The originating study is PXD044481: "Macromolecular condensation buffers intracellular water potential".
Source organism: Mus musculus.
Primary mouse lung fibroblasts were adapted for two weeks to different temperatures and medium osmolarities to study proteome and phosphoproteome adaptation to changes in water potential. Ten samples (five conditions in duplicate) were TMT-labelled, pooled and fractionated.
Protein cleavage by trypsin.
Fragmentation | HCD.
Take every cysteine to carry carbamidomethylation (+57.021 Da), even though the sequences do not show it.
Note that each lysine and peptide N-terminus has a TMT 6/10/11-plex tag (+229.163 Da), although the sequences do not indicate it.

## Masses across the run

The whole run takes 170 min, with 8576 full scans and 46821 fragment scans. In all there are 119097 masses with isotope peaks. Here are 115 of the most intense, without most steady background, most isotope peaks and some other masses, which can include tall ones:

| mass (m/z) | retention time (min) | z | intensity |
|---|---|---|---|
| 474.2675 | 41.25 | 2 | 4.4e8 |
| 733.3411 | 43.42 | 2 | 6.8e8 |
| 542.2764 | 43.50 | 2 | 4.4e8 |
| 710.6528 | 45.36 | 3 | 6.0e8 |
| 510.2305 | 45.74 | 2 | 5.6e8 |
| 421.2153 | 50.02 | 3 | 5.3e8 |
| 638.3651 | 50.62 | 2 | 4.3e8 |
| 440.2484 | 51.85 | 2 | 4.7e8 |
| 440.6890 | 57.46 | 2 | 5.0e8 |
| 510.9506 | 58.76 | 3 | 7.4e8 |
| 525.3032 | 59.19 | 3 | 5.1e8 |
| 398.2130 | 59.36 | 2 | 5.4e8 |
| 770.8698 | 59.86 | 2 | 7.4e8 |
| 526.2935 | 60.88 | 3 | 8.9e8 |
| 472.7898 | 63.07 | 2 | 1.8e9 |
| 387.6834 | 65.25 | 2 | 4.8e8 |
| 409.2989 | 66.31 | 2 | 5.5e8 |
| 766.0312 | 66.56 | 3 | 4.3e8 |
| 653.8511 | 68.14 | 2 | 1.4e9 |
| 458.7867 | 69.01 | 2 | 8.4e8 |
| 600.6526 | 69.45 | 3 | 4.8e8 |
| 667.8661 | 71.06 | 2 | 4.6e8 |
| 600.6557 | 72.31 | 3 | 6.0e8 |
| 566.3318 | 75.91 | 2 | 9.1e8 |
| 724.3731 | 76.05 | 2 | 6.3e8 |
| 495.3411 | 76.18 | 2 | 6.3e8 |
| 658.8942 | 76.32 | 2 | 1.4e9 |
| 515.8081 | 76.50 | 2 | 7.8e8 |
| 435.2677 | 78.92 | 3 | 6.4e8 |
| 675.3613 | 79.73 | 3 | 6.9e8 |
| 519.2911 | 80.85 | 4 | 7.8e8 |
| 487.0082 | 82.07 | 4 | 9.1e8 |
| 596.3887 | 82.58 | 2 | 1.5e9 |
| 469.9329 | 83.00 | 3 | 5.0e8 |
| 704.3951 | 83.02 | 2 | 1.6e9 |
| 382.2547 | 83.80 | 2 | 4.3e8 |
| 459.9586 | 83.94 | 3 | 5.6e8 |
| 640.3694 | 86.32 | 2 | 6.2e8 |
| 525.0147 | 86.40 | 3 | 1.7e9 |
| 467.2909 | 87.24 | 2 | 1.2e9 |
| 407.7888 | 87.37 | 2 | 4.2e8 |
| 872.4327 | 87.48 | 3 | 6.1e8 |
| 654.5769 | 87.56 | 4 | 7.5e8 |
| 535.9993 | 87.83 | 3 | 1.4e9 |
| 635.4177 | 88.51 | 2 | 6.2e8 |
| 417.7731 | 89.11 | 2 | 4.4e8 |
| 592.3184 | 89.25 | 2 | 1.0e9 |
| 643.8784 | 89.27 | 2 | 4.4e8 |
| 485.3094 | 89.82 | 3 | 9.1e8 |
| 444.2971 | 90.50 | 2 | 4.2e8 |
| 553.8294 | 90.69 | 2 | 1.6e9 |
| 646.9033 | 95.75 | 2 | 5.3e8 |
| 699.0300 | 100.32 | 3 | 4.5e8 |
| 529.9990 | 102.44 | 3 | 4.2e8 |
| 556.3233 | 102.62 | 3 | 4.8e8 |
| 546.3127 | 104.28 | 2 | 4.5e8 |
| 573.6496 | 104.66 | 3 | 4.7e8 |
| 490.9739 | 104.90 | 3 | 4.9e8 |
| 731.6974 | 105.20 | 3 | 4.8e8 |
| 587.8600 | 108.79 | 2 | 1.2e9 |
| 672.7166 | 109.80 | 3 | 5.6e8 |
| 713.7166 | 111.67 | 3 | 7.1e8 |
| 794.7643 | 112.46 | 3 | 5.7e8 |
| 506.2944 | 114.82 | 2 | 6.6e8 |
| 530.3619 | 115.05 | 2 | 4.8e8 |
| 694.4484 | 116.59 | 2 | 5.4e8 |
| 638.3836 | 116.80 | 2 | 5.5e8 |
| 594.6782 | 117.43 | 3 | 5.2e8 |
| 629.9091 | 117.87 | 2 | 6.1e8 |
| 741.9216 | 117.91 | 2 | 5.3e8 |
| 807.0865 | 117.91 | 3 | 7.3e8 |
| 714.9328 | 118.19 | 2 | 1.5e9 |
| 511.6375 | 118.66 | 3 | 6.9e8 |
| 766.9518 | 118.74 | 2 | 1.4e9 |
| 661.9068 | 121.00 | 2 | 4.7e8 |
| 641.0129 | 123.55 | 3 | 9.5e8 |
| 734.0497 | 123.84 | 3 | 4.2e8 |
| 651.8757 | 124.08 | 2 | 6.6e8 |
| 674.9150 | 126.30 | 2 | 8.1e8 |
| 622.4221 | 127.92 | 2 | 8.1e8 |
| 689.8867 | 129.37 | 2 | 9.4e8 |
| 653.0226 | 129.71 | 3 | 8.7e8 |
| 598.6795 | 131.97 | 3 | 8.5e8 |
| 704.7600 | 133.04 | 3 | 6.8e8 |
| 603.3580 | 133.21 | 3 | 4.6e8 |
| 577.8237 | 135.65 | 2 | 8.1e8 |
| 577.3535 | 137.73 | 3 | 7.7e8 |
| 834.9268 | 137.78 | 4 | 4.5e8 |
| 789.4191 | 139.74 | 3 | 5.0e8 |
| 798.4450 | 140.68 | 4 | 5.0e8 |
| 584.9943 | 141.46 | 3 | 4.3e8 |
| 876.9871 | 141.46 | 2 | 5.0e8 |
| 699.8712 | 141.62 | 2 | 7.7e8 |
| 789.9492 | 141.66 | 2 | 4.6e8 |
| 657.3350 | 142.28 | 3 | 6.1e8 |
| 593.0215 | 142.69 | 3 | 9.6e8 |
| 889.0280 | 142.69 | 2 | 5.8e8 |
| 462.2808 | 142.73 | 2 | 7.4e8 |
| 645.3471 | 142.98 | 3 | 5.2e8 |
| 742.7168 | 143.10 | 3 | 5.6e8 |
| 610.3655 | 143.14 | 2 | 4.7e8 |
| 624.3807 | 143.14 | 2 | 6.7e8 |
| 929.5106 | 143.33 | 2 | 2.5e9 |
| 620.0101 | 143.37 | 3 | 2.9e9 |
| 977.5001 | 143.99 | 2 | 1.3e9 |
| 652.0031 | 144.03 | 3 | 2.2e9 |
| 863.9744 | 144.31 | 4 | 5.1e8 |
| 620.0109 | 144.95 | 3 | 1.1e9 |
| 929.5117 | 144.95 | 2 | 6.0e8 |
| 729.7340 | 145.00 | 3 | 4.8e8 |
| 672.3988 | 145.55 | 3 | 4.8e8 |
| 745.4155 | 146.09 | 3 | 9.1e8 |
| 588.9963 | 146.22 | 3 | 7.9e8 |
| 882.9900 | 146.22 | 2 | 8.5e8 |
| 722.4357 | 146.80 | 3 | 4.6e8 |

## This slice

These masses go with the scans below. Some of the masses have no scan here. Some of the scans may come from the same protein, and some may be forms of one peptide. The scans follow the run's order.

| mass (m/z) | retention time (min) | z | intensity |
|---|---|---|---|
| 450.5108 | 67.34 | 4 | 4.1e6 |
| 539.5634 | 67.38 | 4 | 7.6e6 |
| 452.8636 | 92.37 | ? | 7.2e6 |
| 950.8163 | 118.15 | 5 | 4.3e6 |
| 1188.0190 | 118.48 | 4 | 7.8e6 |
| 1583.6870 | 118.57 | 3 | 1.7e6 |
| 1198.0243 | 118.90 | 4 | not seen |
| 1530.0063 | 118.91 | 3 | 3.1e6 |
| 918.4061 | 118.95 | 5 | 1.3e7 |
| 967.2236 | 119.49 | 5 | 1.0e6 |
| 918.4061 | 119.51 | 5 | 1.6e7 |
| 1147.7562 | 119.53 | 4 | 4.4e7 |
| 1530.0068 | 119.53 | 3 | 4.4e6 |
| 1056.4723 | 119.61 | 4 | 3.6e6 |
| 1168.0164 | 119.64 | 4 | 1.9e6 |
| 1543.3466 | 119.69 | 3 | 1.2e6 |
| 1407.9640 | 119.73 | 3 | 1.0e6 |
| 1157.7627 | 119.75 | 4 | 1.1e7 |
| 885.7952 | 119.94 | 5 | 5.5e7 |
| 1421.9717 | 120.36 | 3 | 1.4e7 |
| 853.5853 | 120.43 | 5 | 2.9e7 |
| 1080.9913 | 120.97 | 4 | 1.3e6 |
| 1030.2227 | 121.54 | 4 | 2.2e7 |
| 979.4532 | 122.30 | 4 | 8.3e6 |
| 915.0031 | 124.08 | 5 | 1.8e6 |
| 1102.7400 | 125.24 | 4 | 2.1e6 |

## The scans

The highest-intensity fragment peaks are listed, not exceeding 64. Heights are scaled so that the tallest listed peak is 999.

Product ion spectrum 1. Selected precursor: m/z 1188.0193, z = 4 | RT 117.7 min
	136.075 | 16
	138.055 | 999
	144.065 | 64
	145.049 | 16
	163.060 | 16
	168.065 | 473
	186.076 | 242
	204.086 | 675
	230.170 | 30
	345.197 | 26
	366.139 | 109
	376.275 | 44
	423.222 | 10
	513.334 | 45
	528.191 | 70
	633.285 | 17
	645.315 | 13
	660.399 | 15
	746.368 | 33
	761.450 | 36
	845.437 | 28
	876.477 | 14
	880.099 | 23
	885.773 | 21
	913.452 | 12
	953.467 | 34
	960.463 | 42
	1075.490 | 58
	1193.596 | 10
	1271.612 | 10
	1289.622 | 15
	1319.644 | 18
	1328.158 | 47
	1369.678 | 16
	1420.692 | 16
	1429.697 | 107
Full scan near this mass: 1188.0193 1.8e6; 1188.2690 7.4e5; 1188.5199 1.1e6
Peaks accounted for:
136.075: Imm-Y
138.055: HexNAc fragment oxonium
144.065: HexNAc fragment oxonium
168.065: HexNAc-2H2O oxonium
186.076: HexNAc-H2O oxonium
204.086: HexNAc oxonium
230.170: cleaved tag
345.197: b1
366.139: HexHexNAc oxonium
376.275: y1
513.334: y2
528.191: Hex2HexNAc oxonium
633.285: b3
660.399: y3
746.368: b4
761.450: y4
845.437: b5
876.477: y5
885.773: Y0^3
953.467: Y1^3
960.463: b6
1075.490: b7
1271.612: b9-H2O
1289.622: b9
1328.158: Y0^2
1429.697: Y1^2
Putative peptide: DQCIVDDITYNVNDTFHK, glycosylated (about 2093 Da of glycan, composition uncertain), taking the precursor as the M+1 isotope peak (high)

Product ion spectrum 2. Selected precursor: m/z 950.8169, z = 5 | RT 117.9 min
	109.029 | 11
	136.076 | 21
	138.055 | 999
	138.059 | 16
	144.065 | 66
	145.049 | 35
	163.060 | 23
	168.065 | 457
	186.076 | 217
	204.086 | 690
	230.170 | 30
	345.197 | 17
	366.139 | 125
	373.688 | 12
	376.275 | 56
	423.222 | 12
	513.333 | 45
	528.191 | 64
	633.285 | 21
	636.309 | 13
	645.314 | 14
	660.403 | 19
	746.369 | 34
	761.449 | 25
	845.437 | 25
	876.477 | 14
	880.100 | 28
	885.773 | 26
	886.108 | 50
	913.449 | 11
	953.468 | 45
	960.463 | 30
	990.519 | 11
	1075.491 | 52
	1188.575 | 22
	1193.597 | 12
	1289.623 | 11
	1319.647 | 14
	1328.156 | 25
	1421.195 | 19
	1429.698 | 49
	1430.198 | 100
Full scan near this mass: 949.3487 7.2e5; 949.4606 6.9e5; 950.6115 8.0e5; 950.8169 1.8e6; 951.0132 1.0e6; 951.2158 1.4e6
Peaks accounted for:
136.076: Imm-Y
138.055: HexNAc fragment oxonium
144.065: HexNAc fragment oxonium
168.065: HexNAc-2H2O oxonium
186.076: HexNAc-H2O oxonium
204.086: HexNAc oxonium
230.170: cleaved tag
345.197: b1
366.139: HexHexNAc oxonium
376.275: y1
513.333: y2
528.191: Hex2HexNAc oxonium
633.285: b3
660.403: y3
746.369: b4
761.449: y4
845.437: b5
876.477: y5
885.773: Y0^3
886.108: Y0^3+i
953.468: Y1^3
960.463: b6
990.519: y6
1075.491: b7
1188.575: b8
1289.623: b9
1328.156: Y0^2
1429.698: Y1^2
1430.198: Y1^2+i
Putative peptide: DQCIVDDITYNVNDTFHK, glycosylated (about 2093 Da of glycan, composition uncertain), taking the precursor as the M+2 isotope peak (high)

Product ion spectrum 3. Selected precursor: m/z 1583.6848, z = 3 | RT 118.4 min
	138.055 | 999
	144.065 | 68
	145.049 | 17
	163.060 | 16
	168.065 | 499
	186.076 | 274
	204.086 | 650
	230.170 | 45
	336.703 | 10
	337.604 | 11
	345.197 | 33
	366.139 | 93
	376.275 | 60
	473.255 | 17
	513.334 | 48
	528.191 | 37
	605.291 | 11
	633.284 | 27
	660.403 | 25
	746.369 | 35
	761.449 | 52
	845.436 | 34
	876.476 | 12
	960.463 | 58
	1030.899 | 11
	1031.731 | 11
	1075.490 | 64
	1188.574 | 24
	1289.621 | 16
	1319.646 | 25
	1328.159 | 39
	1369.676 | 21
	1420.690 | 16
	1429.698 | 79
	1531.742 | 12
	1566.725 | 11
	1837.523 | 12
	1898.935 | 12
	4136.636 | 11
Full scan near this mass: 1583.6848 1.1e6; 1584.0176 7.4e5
Peaks accounted for:
138.055: HexNAc fragment oxonium
144.065: HexNAc fragment oxonium
168.065: HexNAc-2H2O oxonium
186.076: HexNAc-H2O oxonium
204.086: HexNAc oxonium
230.170: cleaved tag
345.197: b1
366.139: HexHexNAc oxonium
376.275: y1
473.255: b2
513.334: y2
528.191: Hex2HexNAc oxonium
605.291: a3
633.284: b3
660.403: y3
746.369: b4
761.449: y4
845.436: b5
876.476: y5
960.463: b6
1075.490: b7
1188.574: b8
1289.621: b9
1328.159: Y0^2
1429.698: Y1^2
1566.725: b11
Putative peptide: DQCIVDDITYNVNDTFHK carrying about 2093 Da of N-glycan of unsettled composition, taking the precursor as the M+1 isotope peak (high)

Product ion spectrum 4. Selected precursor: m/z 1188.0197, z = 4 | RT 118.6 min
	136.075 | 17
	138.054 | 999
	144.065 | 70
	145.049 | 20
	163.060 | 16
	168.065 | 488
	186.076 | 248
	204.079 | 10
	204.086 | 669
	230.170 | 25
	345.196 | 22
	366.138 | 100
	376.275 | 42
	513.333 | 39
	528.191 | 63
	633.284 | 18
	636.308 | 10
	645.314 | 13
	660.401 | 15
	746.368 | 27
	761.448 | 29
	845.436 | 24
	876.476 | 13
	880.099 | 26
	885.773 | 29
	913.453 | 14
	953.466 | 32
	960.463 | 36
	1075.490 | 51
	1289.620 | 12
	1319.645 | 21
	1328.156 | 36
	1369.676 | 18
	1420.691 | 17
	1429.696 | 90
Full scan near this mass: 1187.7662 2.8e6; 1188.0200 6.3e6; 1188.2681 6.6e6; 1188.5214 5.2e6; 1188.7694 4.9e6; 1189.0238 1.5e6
Peaks accounted for:
136.075: Imm-Y
138.054: HexNAc fragment oxonium
144.065: HexNAc fragment oxonium
168.065: HexNAc-2H2O oxonium
186.076: HexNAc-H2O oxonium
204.086: HexNAc oxonium
230.170: cleaved tag
345.196: b1
366.138: HexHexNAc oxonium
376.275: y1
513.333: y2
528.191: Hex2HexNAc oxonium
633.284: b3
660.401: y3
746.368: b4
761.448: y4
845.436: b5
876.476: y5
885.773: Y0^3
953.466: Y1^3
960.463: b6
1075.490: b7
1289.620: b9
1328.156: Y0^2
1429.696: Y1^2
Putative peptide: DQCIVDDITYNVNDTFHK, glycosylated (about 2093 Da of glycan, composition uncertain), taking the precursor as the M+1 isotope peak (high)

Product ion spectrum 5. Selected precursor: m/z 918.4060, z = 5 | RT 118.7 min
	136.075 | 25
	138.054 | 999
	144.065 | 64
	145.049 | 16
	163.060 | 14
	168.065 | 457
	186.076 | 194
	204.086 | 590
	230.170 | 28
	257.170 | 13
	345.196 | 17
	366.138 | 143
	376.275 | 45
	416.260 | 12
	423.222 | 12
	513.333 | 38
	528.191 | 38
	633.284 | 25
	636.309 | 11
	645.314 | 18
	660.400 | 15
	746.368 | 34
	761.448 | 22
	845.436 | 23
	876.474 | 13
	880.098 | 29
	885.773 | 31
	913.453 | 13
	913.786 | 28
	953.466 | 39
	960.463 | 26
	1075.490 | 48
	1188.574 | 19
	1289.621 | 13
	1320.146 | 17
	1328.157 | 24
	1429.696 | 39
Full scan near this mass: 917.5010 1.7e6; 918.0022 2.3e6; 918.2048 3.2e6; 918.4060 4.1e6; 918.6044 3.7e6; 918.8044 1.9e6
Peaks accounted for:
136.075: Imm-Y
138.054: HexNAc fragment oxonium
144.065: HexNAc fragment oxonium
168.065: HexNAc-2H2O oxonium
186.076: HexNAc-H2O oxonium
204.086: HexNAc oxonium
230.170: cleaved tag
257.170: y2^2
345.196: b1
366.138: HexHexNAc oxonium
376.275: y1
513.333: y2
528.191: Hex2HexNAc oxonium
633.284: b3
660.400: y3
746.368: b4
761.448: y4
845.436: b5
876.474: y5
885.773: Y0^3
953.466: Y1^3
960.463: b6
1075.490: b7
1188.574: b8
1289.621: b9
1328.157: Y0^2
1429.696: Y1^2
Putative peptide: DQCIVDDITYNVNDTFHK, glycosylated (about 1931 Da of glycan, composition uncertain), taking the precursor as the M+2 isotope peak (high)

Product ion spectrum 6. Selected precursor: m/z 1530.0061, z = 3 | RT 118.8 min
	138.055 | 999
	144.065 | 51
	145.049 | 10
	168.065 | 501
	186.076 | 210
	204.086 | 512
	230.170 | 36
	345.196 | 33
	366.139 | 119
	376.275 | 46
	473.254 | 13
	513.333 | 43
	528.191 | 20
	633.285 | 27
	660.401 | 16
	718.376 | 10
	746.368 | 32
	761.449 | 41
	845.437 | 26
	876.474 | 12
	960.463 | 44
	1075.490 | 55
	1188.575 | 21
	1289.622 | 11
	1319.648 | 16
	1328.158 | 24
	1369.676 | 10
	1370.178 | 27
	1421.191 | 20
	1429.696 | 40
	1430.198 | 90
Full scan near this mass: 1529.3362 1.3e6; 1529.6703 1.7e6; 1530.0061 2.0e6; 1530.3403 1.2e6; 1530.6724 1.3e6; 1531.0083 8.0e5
Peaks accounted for:
138.055: HexNAc fragment oxonium
144.065: HexNAc fragment oxonium
168.065: HexNAc-2H2O oxonium
186.076: HexNAc-H2O oxonium
204.086: HexNAc oxonium
230.170: cleaved tag
345.196: b1
366.139: HexHexNAc oxonium
376.275: y1
473.254: b2
513.333: y2
528.191: Hex2HexNAc oxonium
633.285: b3
660.401: y3
718.376: a4
746.368: b4
761.449: y4
845.437: b5
876.474: y5
960.463: b6
1075.490: b7
1188.575: b8
1289.622: b9
1328.158: Y0^2
1429.696: Y1^2
1430.198: Y1^2+i
Putative peptide: DQCIVDDITYNVNDTFHK carrying about 1931 Da of N-glycan of unsettled composition, taking the precursor as the M+2 isotope peak (high)

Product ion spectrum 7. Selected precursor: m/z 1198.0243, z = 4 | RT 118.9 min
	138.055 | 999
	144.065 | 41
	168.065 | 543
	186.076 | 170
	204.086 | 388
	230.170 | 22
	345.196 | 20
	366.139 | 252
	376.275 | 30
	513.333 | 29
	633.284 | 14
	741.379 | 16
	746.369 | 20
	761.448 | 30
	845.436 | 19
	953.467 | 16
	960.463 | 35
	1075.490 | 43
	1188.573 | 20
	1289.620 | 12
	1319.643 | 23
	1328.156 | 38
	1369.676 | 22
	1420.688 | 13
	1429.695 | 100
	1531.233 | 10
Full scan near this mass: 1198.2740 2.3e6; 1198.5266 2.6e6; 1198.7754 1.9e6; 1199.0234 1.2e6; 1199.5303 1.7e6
Peaks accounted for:
138.055: HexNAc fragment oxonium
144.065: HexNAc fragment oxonium
168.065: HexNAc-2H2O oxonium
186.076: HexNAc-H2O oxonium
204.086: HexNAc oxonium
230.170: cleaved tag
345.196: b1
366.139: HexHexNAc oxonium
376.275: y1
513.333: y2
633.284: b3
746.369: b4
761.448: y4
845.436: b5
953.467: Y1^3
960.463: b6
1075.490: b7
1188.573: b8
1289.620: b9
1328.156: Y0^2
1429.695: Y1^2
1531.233: Y2^2
Putative peptide: DQCIVDDITYNVNDTFHK carrying about 2134 Da of N-glycan of unsettled composition (high)

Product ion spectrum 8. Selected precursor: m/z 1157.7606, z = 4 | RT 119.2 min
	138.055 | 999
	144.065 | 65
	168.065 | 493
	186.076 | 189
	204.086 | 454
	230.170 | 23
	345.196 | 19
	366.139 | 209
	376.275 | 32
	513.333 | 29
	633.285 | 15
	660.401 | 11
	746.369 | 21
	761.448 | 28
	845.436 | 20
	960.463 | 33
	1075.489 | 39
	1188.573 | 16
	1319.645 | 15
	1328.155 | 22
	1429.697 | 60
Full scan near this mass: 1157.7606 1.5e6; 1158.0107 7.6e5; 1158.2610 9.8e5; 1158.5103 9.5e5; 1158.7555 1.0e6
Peaks accounted for:
138.055: HexNAc fragment oxonium
144.065: HexNAc fragment oxonium
168.065: HexNAc-2H2O oxonium
186.076: HexNAc-H2O oxonium
204.086: HexNAc oxonium
230.170: cleaved tag
345.196: b1
366.139: HexHexNAc oxonium
376.275: y1
513.333: y2
633.285: b3
660.401: y3
746.369: b4
761.448: y4
845.436: b5
960.463: b6
1075.489: b7
1188.573: b8
1328.155: Y0^2
1429.697: Y1^2
Putative peptide: DQCIVDDITYNVNDTFHK, glycosylated (about 1972 Da of glycan, composition uncertain), taking the precursor as the M+1 isotope peak (high)

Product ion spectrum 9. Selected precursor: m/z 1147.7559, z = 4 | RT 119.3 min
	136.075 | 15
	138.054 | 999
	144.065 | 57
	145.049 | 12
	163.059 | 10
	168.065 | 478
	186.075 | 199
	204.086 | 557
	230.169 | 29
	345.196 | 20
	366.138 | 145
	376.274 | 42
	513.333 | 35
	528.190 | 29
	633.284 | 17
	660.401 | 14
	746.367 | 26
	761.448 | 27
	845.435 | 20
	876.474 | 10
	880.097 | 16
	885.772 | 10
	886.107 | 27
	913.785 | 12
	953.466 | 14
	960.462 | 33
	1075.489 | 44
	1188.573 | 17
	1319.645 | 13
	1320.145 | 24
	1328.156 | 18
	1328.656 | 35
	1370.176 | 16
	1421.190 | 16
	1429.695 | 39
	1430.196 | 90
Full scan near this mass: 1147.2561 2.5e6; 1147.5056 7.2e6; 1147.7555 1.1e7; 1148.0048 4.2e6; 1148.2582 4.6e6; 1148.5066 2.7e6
Peaks accounted for:
136.075: Imm-Y
138.054: HexNAc fragment oxonium
144.065: HexNAc fragment oxonium
168.065: HexNAc-2H2O oxonium
186.075: HexNAc-H2O oxonium
204.086: HexNAc oxonium
230.169: cleaved tag
345.196: b1
366.138: HexHexNAc oxonium
376.274: y1
513.333: y2
528.190: Hex2HexNAc oxonium
633.284: b3
660.401: y3
746.367: b4
761.448: y4
845.435: b5
876.474: y5
885.772: Y0^3
886.107: Y0^3+i
953.466: Y1^3
960.462: b6
1075.489: b7
1188.573: b8
1328.156: Y0^2
1328.656: Y0^2+i
1429.695: Y1^2
1430.196: Y1^2+i
Putative peptide: DQCIVDDITYNVNDTFHK, glycosylated (about 1931 Da of glycan, composition uncertain), taking the precursor as the M+2 isotope peak (high)

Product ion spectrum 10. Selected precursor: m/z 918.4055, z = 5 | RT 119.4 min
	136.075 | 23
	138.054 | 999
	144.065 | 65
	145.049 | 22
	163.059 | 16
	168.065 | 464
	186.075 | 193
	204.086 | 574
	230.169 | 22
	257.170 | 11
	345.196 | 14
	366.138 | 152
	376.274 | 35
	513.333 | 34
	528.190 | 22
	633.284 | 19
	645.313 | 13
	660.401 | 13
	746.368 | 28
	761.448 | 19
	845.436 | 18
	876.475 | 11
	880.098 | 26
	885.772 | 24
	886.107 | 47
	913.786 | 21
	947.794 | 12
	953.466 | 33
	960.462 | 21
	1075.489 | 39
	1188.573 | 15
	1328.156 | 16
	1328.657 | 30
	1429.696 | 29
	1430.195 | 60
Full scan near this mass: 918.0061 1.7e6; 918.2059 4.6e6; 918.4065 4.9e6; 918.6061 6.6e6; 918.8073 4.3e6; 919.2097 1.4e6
Peaks accounted for:
136.075: Imm-Y
138.054: HexNAc fragment oxonium
144.065: HexNAc fragment oxonium
168.065: HexNAc-2H2O oxonium
186.075: HexNAc-H2O oxonium
204.086: HexNAc oxonium
230.169: cleaved tag
257.170: y2^2
345.196: b1
366.138: HexHexNAc oxonium
376.274: y1
513.333: y2
528.190: Hex2HexNAc oxonium
633.284: b3
660.401: y3
746.368: b4
761.448: y4
845.436: b5
876.475: y5
885.772: Y0^3
886.107: Y0^3+i
953.466: Y1^3
960.462: b6
1075.489: b7
1188.573: b8
1328.156: Y0^2
1328.657: Y0^2+i
1429.696: Y1^2
1430.195: Y1^2+i
Putative peptide: DQCIVDDITYNVNDTFHK, glycosylated (about 1931 Da of glycan, composition uncertain), taking the precursor as the M+2 isotope peak (high)

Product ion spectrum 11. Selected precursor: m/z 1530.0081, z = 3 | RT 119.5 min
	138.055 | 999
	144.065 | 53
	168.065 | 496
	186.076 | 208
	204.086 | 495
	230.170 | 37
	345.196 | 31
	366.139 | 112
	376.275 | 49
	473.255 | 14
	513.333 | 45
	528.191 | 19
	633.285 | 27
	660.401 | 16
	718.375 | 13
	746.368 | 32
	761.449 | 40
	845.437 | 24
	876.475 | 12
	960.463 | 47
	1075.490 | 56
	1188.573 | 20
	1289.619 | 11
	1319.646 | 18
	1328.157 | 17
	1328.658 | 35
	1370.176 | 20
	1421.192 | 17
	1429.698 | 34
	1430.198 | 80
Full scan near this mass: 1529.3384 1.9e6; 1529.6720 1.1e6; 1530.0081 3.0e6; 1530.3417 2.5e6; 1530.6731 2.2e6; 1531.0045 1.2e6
Peaks accounted for:
138.055: HexNAc fragment oxonium
144.065: HexNAc fragment oxonium
168.065: HexNAc-2H2O oxonium
186.076: HexNAc-H2O oxonium
204.086: HexNAc oxonium
230.170: cleaved tag
345.196: b1
366.139: HexHexNAc oxonium
376.275: y1
473.255: b2
513.333: y2
528.191: Hex2HexNAc oxonium
633.285: b3
660.401: y3
718.375: a4
746.368: b4
761.449: y4
845.437: b5
876.475: y5
960.463: b6
1075.490: b7
1188.573: b8
1289.619: b9
1328.157: Y0^2
1328.658: Y0^2+i
1429.698: Y1^2
1430.198: Y1^2+i
Putative peptide: DQCIVDDITYNVNDTFHK carrying about 1931 Da of N-glycan of unsettled composition, taking the precursor as the M+2 isotope peak (high)

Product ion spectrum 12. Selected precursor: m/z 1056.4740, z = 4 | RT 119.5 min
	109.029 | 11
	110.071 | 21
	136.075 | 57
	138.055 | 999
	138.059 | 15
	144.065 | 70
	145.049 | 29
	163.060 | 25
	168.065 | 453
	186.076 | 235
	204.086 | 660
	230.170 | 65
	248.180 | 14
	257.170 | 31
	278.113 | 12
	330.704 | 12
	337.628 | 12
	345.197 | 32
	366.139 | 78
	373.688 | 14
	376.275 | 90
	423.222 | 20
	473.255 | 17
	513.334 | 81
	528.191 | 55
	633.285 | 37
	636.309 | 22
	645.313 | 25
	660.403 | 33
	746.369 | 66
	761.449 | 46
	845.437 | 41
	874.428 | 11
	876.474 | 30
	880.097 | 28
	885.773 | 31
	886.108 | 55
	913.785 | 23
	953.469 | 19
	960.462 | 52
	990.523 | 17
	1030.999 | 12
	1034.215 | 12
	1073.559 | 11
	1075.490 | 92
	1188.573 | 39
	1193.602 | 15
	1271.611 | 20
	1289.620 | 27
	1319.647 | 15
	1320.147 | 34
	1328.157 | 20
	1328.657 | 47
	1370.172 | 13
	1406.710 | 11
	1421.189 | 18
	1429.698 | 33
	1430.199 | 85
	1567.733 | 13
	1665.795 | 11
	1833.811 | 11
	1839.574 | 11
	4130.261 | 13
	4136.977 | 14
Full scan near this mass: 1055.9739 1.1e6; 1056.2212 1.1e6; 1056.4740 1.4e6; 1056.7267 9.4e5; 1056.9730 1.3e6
Peaks accounted for:
110.071: Imm-H
136.075: Imm-Y
138.055: HexNAc fragment oxonium
144.065: HexNAc fragment oxonium
168.065: HexNAc-2H2O oxonium
186.076: HexNAc-H2O oxonium
204.086: HexNAc oxonium
230.170: cleaved tag
257.170: y2^2
278.113: int. YN
330.704: y3^2
345.197: b1
366.139: HexHexNAc oxonium
376.275: y1
473.255: b2
513.334: y2
528.191: Hex2HexNAc oxonium
633.285: b3
660.403: y3
746.369: b4
761.449: y4
845.437: b5
876.474: y5
885.773: Y0^3
886.108: Y0^3+i
953.469: Y1^3
960.462: b6
990.523: y6
1075.490: b7
1188.573: b8
1271.611: b9-H2O
1289.620: b9
1328.157: Y0^2
1328.657: Y0^2+i
1429.698: Y1^2
1430.199: Y1^2+i
1665.795: b12
Putative peptide: DQCIVDDITYNVNDTFHK plus an N-glycan near 1566 Da; its composition is open, taking the precursor as the M+2 isotope peak (high)

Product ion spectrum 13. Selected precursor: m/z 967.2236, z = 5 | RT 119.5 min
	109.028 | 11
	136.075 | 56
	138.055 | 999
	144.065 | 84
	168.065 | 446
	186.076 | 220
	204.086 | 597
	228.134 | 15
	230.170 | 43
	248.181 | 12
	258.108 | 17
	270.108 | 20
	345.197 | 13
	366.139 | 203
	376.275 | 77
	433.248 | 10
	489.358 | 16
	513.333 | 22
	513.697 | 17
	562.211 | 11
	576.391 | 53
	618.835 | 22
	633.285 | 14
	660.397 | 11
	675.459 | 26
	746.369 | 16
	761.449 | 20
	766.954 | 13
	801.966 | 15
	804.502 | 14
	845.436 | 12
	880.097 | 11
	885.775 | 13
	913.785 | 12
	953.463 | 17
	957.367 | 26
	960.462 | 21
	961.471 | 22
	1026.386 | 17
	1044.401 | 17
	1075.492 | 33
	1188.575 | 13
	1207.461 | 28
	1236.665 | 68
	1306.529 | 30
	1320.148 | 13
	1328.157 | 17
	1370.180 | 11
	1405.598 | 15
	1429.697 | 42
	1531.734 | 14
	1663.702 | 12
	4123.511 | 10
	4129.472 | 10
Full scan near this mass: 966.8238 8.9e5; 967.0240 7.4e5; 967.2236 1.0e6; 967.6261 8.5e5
Peaks accounted for:
136.075: Imm-Y
138.055: HexNAc fragment oxonium
144.065: HexNAc fragment oxonium
168.065: HexNAc-2H2O oxonium
186.076: HexNAc-H2O oxonium
204.086: HexNAc oxonium
230.170: cleaved tag
345.197: b1
366.139: HexHexNAc oxonium
376.275: y1
513.333: y2
633.285: b3
660.397: y3
746.369: b4
761.449: y4
845.436: b5
885.775: Y0^3
953.463: Y1^3
960.462: b6
961.471: b6+i
1075.492: b7
1188.575: b8
1328.157: Y0^2
1429.697: Y1^2
Putative peptide: DQCIVDDITYNVNDTFHK plus an N-glycan near 2175 Da; its composition is open, taking the precursor as the M+2 isotope peak (high)

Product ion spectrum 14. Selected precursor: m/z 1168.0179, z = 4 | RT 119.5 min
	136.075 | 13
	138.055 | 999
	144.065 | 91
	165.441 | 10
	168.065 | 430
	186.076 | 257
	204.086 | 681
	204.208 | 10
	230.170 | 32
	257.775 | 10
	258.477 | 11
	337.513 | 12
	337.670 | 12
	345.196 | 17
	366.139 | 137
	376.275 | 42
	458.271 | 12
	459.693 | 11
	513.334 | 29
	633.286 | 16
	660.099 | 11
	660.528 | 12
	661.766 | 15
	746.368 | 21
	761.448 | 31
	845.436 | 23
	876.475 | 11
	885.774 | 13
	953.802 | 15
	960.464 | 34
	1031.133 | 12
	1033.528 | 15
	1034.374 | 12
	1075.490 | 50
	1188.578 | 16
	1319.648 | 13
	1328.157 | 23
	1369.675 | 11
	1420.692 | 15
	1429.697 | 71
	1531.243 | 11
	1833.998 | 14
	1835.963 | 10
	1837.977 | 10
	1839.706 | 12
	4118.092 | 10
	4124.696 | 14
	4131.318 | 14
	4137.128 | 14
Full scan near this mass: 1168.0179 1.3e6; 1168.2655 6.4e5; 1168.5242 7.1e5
Peaks accounted for:
136.075: Imm-Y
138.055: HexNAc fragment oxonium
144.065: HexNAc fragment oxonium
168.065: HexNAc-2H2O oxonium
186.076: HexNAc-H2O oxonium
204.086: HexNAc oxonium
230.170: cleaved tag
345.196: b1
366.139: HexHexNAc oxonium
376.275: y1
513.334: y2
633.286: b3
746.368: b4
761.448: y4
845.436: b5
876.475: y5
885.774: Y0^3
960.464: b6
1075.490: b7
1188.578: b8
1328.157: Y0^2
1429.697: Y1^2
1531.243: Y2^2
Putative peptide: DQCIVDDITYNVNDTFHK, glycosylated (about 2013 Da of glycan, composition uncertain), taking the precursor as the M+1 isotope peak (high)

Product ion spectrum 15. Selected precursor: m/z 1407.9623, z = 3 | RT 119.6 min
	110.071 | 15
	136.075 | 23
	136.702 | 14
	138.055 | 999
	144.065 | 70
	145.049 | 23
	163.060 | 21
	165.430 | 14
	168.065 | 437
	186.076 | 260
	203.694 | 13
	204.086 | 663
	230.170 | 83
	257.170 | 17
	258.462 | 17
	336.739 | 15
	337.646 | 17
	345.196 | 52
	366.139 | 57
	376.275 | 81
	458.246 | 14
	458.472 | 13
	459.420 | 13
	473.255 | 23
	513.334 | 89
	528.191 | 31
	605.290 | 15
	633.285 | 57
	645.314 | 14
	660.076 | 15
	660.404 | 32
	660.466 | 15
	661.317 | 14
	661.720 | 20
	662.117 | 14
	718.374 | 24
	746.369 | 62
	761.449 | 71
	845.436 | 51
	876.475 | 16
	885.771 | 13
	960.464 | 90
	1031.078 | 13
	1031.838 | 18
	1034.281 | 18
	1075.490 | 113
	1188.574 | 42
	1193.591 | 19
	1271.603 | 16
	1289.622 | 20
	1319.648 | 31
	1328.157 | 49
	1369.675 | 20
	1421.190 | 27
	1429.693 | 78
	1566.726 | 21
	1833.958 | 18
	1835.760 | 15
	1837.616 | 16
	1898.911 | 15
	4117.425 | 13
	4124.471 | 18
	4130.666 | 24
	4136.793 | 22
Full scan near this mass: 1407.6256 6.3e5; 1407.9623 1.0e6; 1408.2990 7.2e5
Peaks accounted for:
110.071: Imm-H
136.075: Imm-Y
138.055: HexNAc fragment oxonium
144.065: HexNAc fragment oxonium
168.065: HexNAc-2H2O oxonium
186.076: HexNAc-H2O oxonium
204.086: HexNAc oxonium
230.170: cleaved tag
257.170: y2^2
345.196: b1
366.139: HexHexNAc oxonium
376.275: y1
473.255: b2
513.334: y2
528.191: Hex2HexNAc oxonium
605.290: a3
633.285: b3
660.404: y3
718.374: a4
746.369: b4
761.449: y4
845.436: b5
876.475: y5
885.771: Y0^3
960.464: b6
1075.490: b7
1188.574: b8
1271.603: b9-H2O
1289.622: b9
1328.157: Y0^2
1429.693: Y1^2
1566.726: b11
Putative peptide: DQCIVDDITYNVNDTFHK carrying about 1566 Da of N-glycan of unsettled composition, taking the precursor as the M+1 isotope peak (high)

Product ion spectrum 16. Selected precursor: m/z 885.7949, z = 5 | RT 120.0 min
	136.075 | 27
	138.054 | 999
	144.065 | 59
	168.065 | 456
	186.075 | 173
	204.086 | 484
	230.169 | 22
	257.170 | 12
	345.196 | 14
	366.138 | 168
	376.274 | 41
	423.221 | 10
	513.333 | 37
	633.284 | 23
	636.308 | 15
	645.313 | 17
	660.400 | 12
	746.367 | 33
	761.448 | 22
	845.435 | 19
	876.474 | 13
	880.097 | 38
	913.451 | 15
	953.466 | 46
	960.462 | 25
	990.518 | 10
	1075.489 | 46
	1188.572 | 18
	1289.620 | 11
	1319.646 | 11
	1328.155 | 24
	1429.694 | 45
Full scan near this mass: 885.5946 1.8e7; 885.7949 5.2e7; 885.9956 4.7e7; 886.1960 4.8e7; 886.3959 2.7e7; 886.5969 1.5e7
Peaks accounted for:
136.075: Imm-Y
138.054: HexNAc fragment oxonium
144.065: HexNAc fragment oxonium
168.065: HexNAc-2H2O oxonium
186.075: HexNAc-H2O oxonium
204.086: HexNAc oxonium
230.169: cleaved tag
257.170: y2^2
345.196: b1
366.138: HexHexNAc oxonium
376.274: y1
513.333: y2
633.284: b3
660.400: y3
746.367: b4
761.448: y4
845.435: b5
876.474: y5
953.466: Y1^3
960.462: b6
990.518: y6
1075.489: b7
1188.572: b8
1289.620: b9
1328.155: Y0^2
1429.694: Y1^2
Putative peptide: DQCIVDDITYNVNDTFHK carrying about 1769 Da of N-glycan of unsettled composition, taking the precursor as the M+1 isotope peak (high)

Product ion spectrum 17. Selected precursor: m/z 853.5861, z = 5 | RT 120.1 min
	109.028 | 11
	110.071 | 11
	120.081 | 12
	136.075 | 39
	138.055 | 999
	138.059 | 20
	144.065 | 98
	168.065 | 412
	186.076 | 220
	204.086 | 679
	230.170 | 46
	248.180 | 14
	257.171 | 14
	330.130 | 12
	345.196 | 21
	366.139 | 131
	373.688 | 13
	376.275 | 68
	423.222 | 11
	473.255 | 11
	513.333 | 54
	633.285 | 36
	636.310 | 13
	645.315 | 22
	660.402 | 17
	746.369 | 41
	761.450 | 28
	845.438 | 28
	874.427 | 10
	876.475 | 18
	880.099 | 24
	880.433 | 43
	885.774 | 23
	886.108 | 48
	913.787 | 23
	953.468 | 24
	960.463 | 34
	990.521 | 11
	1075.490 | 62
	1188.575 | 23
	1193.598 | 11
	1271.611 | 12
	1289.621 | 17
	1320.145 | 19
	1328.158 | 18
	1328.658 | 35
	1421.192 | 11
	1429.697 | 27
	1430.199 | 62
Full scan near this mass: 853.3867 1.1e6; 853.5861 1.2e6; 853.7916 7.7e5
Peaks accounted for:
110.071: Imm-H
120.081: Imm-F
136.075: Imm-Y
138.055: HexNAc fragment oxonium
144.065: HexNAc fragment oxonium
168.065: HexNAc-2H2O oxonium
186.076: HexNAc-H2O oxonium
204.086: HexNAc oxonium
230.170: cleaved tag
257.171: y2^2
330.130: int. VDD
345.196: b1
366.139: HexHexNAc oxonium
376.275: y1
473.255: b2
513.333: y2
633.285: b3
660.402: y3
746.369: b4
761.450: y4
845.438: b5
876.475: y5
885.774: Y0^3
886.108: Y0^3+i
953.468: Y1^3
960.463: b6
990.521: y6
1075.490: b7
1188.575: b8
1271.611: b9-H2O
1289.621: b9
1328.158: Y0^2
1328.658: Y0^2+i
1429.697: Y1^2
1430.199: Y1^2+i
Putative peptide: DQCIVDDITYNVNDTFHK carrying about 1607 Da of N-glycan of unsettled composition, taking the precursor as the M+2 isotope peak (high)

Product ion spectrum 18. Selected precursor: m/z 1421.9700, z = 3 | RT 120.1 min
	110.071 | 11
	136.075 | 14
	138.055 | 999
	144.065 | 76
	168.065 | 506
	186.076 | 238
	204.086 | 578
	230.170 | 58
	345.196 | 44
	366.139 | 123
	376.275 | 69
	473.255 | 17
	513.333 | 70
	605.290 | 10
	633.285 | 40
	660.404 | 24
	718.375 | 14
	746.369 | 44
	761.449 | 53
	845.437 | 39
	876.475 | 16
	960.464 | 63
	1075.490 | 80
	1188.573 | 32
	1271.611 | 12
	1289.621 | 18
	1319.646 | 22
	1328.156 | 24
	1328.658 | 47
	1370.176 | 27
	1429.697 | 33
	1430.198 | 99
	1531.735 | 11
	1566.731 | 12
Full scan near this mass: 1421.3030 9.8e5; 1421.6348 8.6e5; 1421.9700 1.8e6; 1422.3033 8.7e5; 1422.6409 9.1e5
Peaks accounted for:
110.071: Imm-H
136.075: Imm-Y
138.055: HexNAc fragment oxonium
144.065: HexNAc fragment oxonium
168.065: HexNAc-2H2O oxonium
186.076: HexNAc-H2O oxonium
204.086: HexNAc oxonium
230.170: cleaved tag
345.196: b1
366.139: HexHexNAc oxonium
376.275: y1
473.255: b2
513.333: y2
605.290: a3
633.285: b3
660.404: y3
718.375: a4
746.369: b4
761.449: y4
845.437: b5
876.475: y5
960.464: b6
1075.490: b7
1188.573: b8
1271.611: b9-H2O
1289.621: b9
1328.156: Y0^2
1328.658: Y0^2+i
1429.697: Y1^2
1430.198: Y1^2+i
1566.731: b11
Putative peptide: DQCIVDDITYNVNDTFHK, glycosylated (about 1607 Da of glycan, composition uncertain), taking the precursor as the M+2 isotope peak (high)

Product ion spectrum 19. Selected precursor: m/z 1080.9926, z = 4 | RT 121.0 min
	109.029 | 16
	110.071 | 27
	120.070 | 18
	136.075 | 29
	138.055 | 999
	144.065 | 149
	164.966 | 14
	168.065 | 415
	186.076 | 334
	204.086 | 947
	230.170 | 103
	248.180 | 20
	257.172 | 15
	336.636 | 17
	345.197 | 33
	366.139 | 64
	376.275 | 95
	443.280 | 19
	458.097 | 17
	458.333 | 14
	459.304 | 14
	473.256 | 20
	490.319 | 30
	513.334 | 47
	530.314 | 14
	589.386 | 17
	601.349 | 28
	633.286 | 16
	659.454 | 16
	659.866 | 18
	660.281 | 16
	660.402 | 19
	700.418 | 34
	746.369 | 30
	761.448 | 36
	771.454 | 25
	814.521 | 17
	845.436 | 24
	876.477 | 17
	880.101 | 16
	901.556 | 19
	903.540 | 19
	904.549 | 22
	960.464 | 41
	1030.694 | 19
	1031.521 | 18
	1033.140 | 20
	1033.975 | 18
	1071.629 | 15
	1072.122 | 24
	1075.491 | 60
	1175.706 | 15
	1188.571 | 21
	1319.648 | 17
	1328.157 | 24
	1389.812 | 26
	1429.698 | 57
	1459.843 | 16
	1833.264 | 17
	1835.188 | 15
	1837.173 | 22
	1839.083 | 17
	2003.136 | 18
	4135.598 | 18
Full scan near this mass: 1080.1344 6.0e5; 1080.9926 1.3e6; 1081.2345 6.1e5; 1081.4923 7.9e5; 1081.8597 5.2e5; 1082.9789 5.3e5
Peaks accounted for:
110.071: Imm-H
136.075: Imm-Y
138.055: HexNAc fragment oxonium
144.065: HexNAc fragment oxonium
168.065: HexNAc-2H2O oxonium
186.076: HexNAc-H2O oxonium
204.086: HexNAc oxonium
230.170: cleaved tag
257.172: y2^2
345.197: b1
366.139: HexHexNAc oxonium
376.275: y1
473.256: b2
513.334: y2
633.286: b3
660.402: y3
746.369: b4
761.448: y4
845.436: b5
876.477: y5
960.464: b6
1075.491: b7
1188.571: b8
1328.157: Y0^2
1429.698: Y1^2
Putative peptide: DQCIVDDITYNVN(+1663.61)DTFHK with an M+2 precursor (high)

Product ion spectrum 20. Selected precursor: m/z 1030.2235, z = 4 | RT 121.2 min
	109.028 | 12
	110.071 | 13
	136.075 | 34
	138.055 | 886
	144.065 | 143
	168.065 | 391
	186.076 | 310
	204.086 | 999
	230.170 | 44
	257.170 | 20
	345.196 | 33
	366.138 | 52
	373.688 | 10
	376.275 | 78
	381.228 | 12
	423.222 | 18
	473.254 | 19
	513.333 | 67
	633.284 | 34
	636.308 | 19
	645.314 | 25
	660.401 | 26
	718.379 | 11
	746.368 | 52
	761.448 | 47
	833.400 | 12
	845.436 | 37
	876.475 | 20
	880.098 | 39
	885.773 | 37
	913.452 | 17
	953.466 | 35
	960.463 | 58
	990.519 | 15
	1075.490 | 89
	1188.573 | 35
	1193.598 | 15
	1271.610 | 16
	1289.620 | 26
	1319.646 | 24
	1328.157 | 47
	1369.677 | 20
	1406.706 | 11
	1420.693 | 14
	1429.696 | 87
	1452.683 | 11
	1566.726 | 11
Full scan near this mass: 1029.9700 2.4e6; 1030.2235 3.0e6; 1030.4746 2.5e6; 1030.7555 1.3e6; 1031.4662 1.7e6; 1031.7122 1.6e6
Peaks accounted for:
110.071: Imm-H
136.075: Imm-Y
138.055: HexNAc fragment oxonium
144.065: HexNAc fragment oxonium
168.065: HexNAc-2H2O oxonium
186.076: HexNAc-H2O oxonium
204.086: HexNAc oxonium
230.170: cleaved tag
257.170: y2^2
345.196: b1
366.138: HexHexNAc oxonium
376.275: y1
381.228: y4^2
473.254: b2
513.333: y2
633.284: b3
660.401: y3
746.368: b4
761.448: y4
845.436: b5
876.475: y5
885.773: Y0^3
953.466: Y1^3
960.463: b6
990.519: y6
1075.490: b7
1188.573: b8
1271.610: b9-H2O
1289.620: b9
1328.157: Y0^2
1429.696: Y1^2
1452.683: b10
1566.726: b11
Putative peptide: DQCIVDDITYNVN(+1460.53)DTFHK with an M+2 precursor (high)

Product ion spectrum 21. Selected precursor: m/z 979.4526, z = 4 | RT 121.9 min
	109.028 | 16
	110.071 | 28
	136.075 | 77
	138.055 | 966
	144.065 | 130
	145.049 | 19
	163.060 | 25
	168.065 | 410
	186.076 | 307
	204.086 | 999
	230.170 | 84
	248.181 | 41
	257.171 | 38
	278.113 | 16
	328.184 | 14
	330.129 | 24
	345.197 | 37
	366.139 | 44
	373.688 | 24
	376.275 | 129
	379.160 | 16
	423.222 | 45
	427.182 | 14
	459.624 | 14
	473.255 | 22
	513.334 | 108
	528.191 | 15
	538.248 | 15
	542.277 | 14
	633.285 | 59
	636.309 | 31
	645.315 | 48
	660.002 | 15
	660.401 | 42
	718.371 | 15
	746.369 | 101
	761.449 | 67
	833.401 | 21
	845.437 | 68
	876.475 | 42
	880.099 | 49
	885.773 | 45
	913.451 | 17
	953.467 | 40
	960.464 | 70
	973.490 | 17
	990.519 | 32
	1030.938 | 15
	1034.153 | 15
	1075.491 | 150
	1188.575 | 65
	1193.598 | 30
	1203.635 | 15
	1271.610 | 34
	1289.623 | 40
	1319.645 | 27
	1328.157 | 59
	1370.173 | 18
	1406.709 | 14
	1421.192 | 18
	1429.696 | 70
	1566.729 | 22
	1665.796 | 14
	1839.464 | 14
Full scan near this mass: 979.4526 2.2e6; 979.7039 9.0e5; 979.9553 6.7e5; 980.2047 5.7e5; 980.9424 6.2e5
Peaks accounted for:
110.071: Imm-H
136.075: Imm-Y
138.055: HexNAc fragment oxonium
144.065: HexNAc fragment oxonium
168.065: HexNAc-2H2O oxonium
186.076: HexNAc-H2O oxonium
204.086: HexNAc oxonium
230.170: cleaved tag
257.171: y2^2
278.113: int. YN
328.184: int. IVD
330.129: int. VDD
345.197: b1
366.139: HexHexNAc oxonium
376.275: y1
379.160: int. TYN
473.255: b2
513.334: y2
528.191: Hex2HexNAc oxonium
633.285: b3
660.401: y3
718.371: a4
746.369: b4
761.449: y4
845.437: b5
876.475: y5
885.773: Y0^3
953.467: Y1^3
960.464: b6
973.490: y6-NH3
990.519: y6
1075.491: b7
1188.575: b8
1203.635: y8
1271.610: b9-H2O
1289.623: b9
1328.157: Y0^2
1429.696: Y1^2
1566.729: b11
1665.796: b12
Putative peptide: DQCIVDDITYNVN(+1257.45)DTFHK with an M+2 precursor (high)

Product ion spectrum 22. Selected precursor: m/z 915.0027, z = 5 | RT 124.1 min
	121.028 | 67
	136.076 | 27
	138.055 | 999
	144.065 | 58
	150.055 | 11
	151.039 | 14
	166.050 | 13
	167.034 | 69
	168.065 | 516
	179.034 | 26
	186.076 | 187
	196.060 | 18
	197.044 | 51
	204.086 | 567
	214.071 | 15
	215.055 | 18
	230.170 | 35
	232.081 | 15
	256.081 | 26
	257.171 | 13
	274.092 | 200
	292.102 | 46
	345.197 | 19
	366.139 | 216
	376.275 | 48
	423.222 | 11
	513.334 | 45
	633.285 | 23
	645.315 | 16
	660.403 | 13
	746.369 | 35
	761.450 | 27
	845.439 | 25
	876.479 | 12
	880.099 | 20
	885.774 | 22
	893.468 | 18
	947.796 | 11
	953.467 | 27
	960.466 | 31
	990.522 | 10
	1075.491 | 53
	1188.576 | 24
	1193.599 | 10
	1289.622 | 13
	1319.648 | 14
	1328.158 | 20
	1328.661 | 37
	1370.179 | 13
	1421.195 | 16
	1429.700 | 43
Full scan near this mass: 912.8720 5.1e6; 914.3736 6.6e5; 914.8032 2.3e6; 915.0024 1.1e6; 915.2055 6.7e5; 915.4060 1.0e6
Peaks accounted for:
136.076: Imm-Y
138.055: HexNAc fragment oxonium
144.065: HexNAc fragment oxonium
168.065: HexNAc-2H2O oxonium
186.076: HexNAc-H2O oxonium
204.086: HexNAc oxonium
230.170: cleaved tag
257.171: y2^2
274.092: NeuAc-H2O oxonium
292.102: NeuAc oxonium
345.197: b1
366.139: HexHexNAc oxonium
376.275: y1
513.334: y2
633.285: b3
660.403: y3
746.369: b4
761.450: y4
845.439: b5
876.479: y5
885.774: Y0^3
953.467: Y1^3
960.466: b6
990.522: y6
1075.491: b7
1188.576: b8
1289.622: b9
1328.158: Y0^2
1328.661: Y0^2+i
1429.700: Y1^2
Putative peptide: DQCIVDDITYNVN(+1913.68)DTFHK with an M+2 precursor (high)

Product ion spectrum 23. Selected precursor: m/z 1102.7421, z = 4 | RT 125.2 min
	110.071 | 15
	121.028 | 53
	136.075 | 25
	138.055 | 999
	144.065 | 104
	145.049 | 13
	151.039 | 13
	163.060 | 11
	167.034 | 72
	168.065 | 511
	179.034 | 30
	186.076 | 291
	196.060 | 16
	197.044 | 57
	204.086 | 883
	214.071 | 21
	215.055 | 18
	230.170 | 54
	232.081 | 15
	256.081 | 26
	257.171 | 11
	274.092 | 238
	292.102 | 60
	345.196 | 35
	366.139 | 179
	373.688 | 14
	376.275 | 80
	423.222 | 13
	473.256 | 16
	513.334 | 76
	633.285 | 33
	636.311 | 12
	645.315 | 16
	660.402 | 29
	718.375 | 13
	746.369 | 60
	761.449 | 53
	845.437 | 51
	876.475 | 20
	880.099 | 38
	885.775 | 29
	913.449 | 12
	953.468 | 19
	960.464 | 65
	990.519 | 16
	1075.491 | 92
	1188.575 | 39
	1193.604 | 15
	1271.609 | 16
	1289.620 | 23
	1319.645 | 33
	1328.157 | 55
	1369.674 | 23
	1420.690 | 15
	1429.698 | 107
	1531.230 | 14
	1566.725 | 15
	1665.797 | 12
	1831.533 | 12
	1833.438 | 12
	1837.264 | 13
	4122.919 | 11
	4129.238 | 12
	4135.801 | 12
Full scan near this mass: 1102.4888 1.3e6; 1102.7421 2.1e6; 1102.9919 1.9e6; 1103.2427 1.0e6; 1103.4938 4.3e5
Peaks accounted for:
110.071: Imm-H
136.075: Imm-Y
138.055: HexNAc fragment oxonium
144.065: HexNAc fragment oxonium
168.065: HexNAc-2H2O oxonium
186.076: HexNAc-H2O oxonium
204.086: HexNAc oxonium
230.170: cleaved tag
257.171: y2^2
274.092: NeuAc-H2O oxonium
292.102: NeuAc oxonium
345.196: b1
366.139: HexHexNAc oxonium
376.275: y1
473.256: b2
513.334: y2
633.285: b3
660.402: y3
718.375: a4
746.369: b4
761.449: y4
845.437: b5
876.475: y5
885.775: Y0^3
953.468: Y1^3
960.464: b6
990.519: y6
1075.491: b7
1188.575: b8
1271.609: b9-H2O
1289.620: b9
1328.157: Y0^2
1429.698: Y1^2
1531.230: Y2^2
1566.725: b11
1665.797: b12
Putative peptide: DQCIVDDITYNVN(+1751.62)DTFHK with an M+1 precursor (high)

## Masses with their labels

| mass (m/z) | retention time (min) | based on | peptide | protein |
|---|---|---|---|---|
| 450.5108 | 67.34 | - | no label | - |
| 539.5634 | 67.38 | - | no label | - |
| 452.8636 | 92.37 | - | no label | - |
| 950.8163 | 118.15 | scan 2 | DQCIVDDITYNVNDTFHK with an N-glycan of about 2093 Da, composition not settled, taking the precursor as the M+2 isotope peak | Fn1 |
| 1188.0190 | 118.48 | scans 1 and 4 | DQCIVDDITYNVNDTFHK plus an N-glycan near 2093 Da; its composition is open, taking the precursor as the M+1 isotope peak | Fn1 |
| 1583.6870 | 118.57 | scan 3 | DQCIVDDITYNVNDTFHK carrying about 2093 Da of N-glycan of unsettled composition, taking the precursor as the M+1 isotope peak | Fn1 |
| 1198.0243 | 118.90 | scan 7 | DQCIVDDITYNVNDTFHK carrying about 2134 Da of N-glycan of unsettled composition | Fn1 |
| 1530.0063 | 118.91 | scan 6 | DQCIVDDITYNVNDTFHK, glycosylated (about 1931 Da of glycan, composition uncertain), taking the precursor as the M+2 isotope peak | Fn1 |
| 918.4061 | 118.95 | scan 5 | DQCIVDDITYNVNDTFHK carrying about 1931 Da of N-glycan of unsettled composition, taking the precursor as the M+2 isotope peak | Fn1 |
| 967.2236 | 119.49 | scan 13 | DQCIVDDITYNVNDTFHK, glycosylated (about 2175 Da of glycan, composition uncertain), taking the precursor as the M+2 isotope peak | Fn1 |
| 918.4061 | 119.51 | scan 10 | DQCIVDDITYNVNDTFHK, glycosylated (about 1931 Da of glycan, composition uncertain), taking the precursor as the M+2 isotope peak | Fn1 |
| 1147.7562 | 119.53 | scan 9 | DQCIVDDITYNVNDTFHK carrying about 1931 Da of N-glycan of unsettled composition, taking the precursor as the M+2 isotope peak | Fn1 |
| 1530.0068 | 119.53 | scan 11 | DQCIVDDITYNVNDTFHK with an N-glycan of about 1931 Da, composition not settled, taking the precursor as the M+2 isotope peak | Fn1 |
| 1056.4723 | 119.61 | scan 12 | DQCIVDDITYNVNDTFHK carrying about 1566 Da of N-glycan of unsettled composition, taking the precursor as the M+2 isotope peak | Fn1 |
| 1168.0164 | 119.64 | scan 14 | DQCIVDDITYNVNDTFHK with an N-glycan of about 2013 Da, composition not settled, taking the precursor as the M+1 isotope peak | Fn1 |
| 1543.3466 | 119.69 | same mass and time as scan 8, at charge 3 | DQCIVDDITYNVNDTFHK with an N-glycan of about 1972 Da, composition not settled, taking the precursor as the M+1 isotope peak | Fn1 |
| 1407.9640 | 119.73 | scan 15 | DQCIVDDITYNVNDTFHK, glycosylated (about 1566 Da of glycan, composition uncertain), taking the precursor as the M+1 isotope peak | Fn1 |
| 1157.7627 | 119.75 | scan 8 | DQCIVDDITYNVNDTFHK with an N-glycan of about 1972 Da, composition not settled, taking the precursor as the M+1 isotope peak | Fn1 |
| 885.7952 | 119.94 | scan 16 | DQCIVDDITYNVNDTFHK carrying about 1769 Da of N-glycan of unsettled composition, taking the precursor as the M+1 isotope peak | Fn1 |
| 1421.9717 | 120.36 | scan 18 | DQCIVDDITYNVNDTFHK, glycosylated (about 1607 Da of glycan, composition uncertain), taking the precursor as the M+2 isotope peak | Fn1 |
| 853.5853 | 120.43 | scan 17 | DQCIVDDITYNVNDTFHK with an N-glycan of about 1607 Da, composition not settled, taking the precursor as the M+2 isotope peak | Fn1 |
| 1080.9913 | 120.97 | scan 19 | DQCIVDDITYNVN(+1663.61)DTFHK with an M+2 precursor | Fn1 |
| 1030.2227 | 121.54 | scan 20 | DQCIVDDITYNVN(+1460.53)DTFHK with an M+2 precursor | Fn1 |
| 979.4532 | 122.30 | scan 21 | DQCIVDDITYNVN(+1257.45)DTFHK with an M+2 precursor | Fn1 |
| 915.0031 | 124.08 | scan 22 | DQCIVDDITYNVN(+1913.68)DTFHK with an M+2 precursor | Fn1 |
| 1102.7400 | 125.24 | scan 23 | DQCIVDDITYNVN(+1751.62)DTFHK with an M+1 precursor | Fn1 |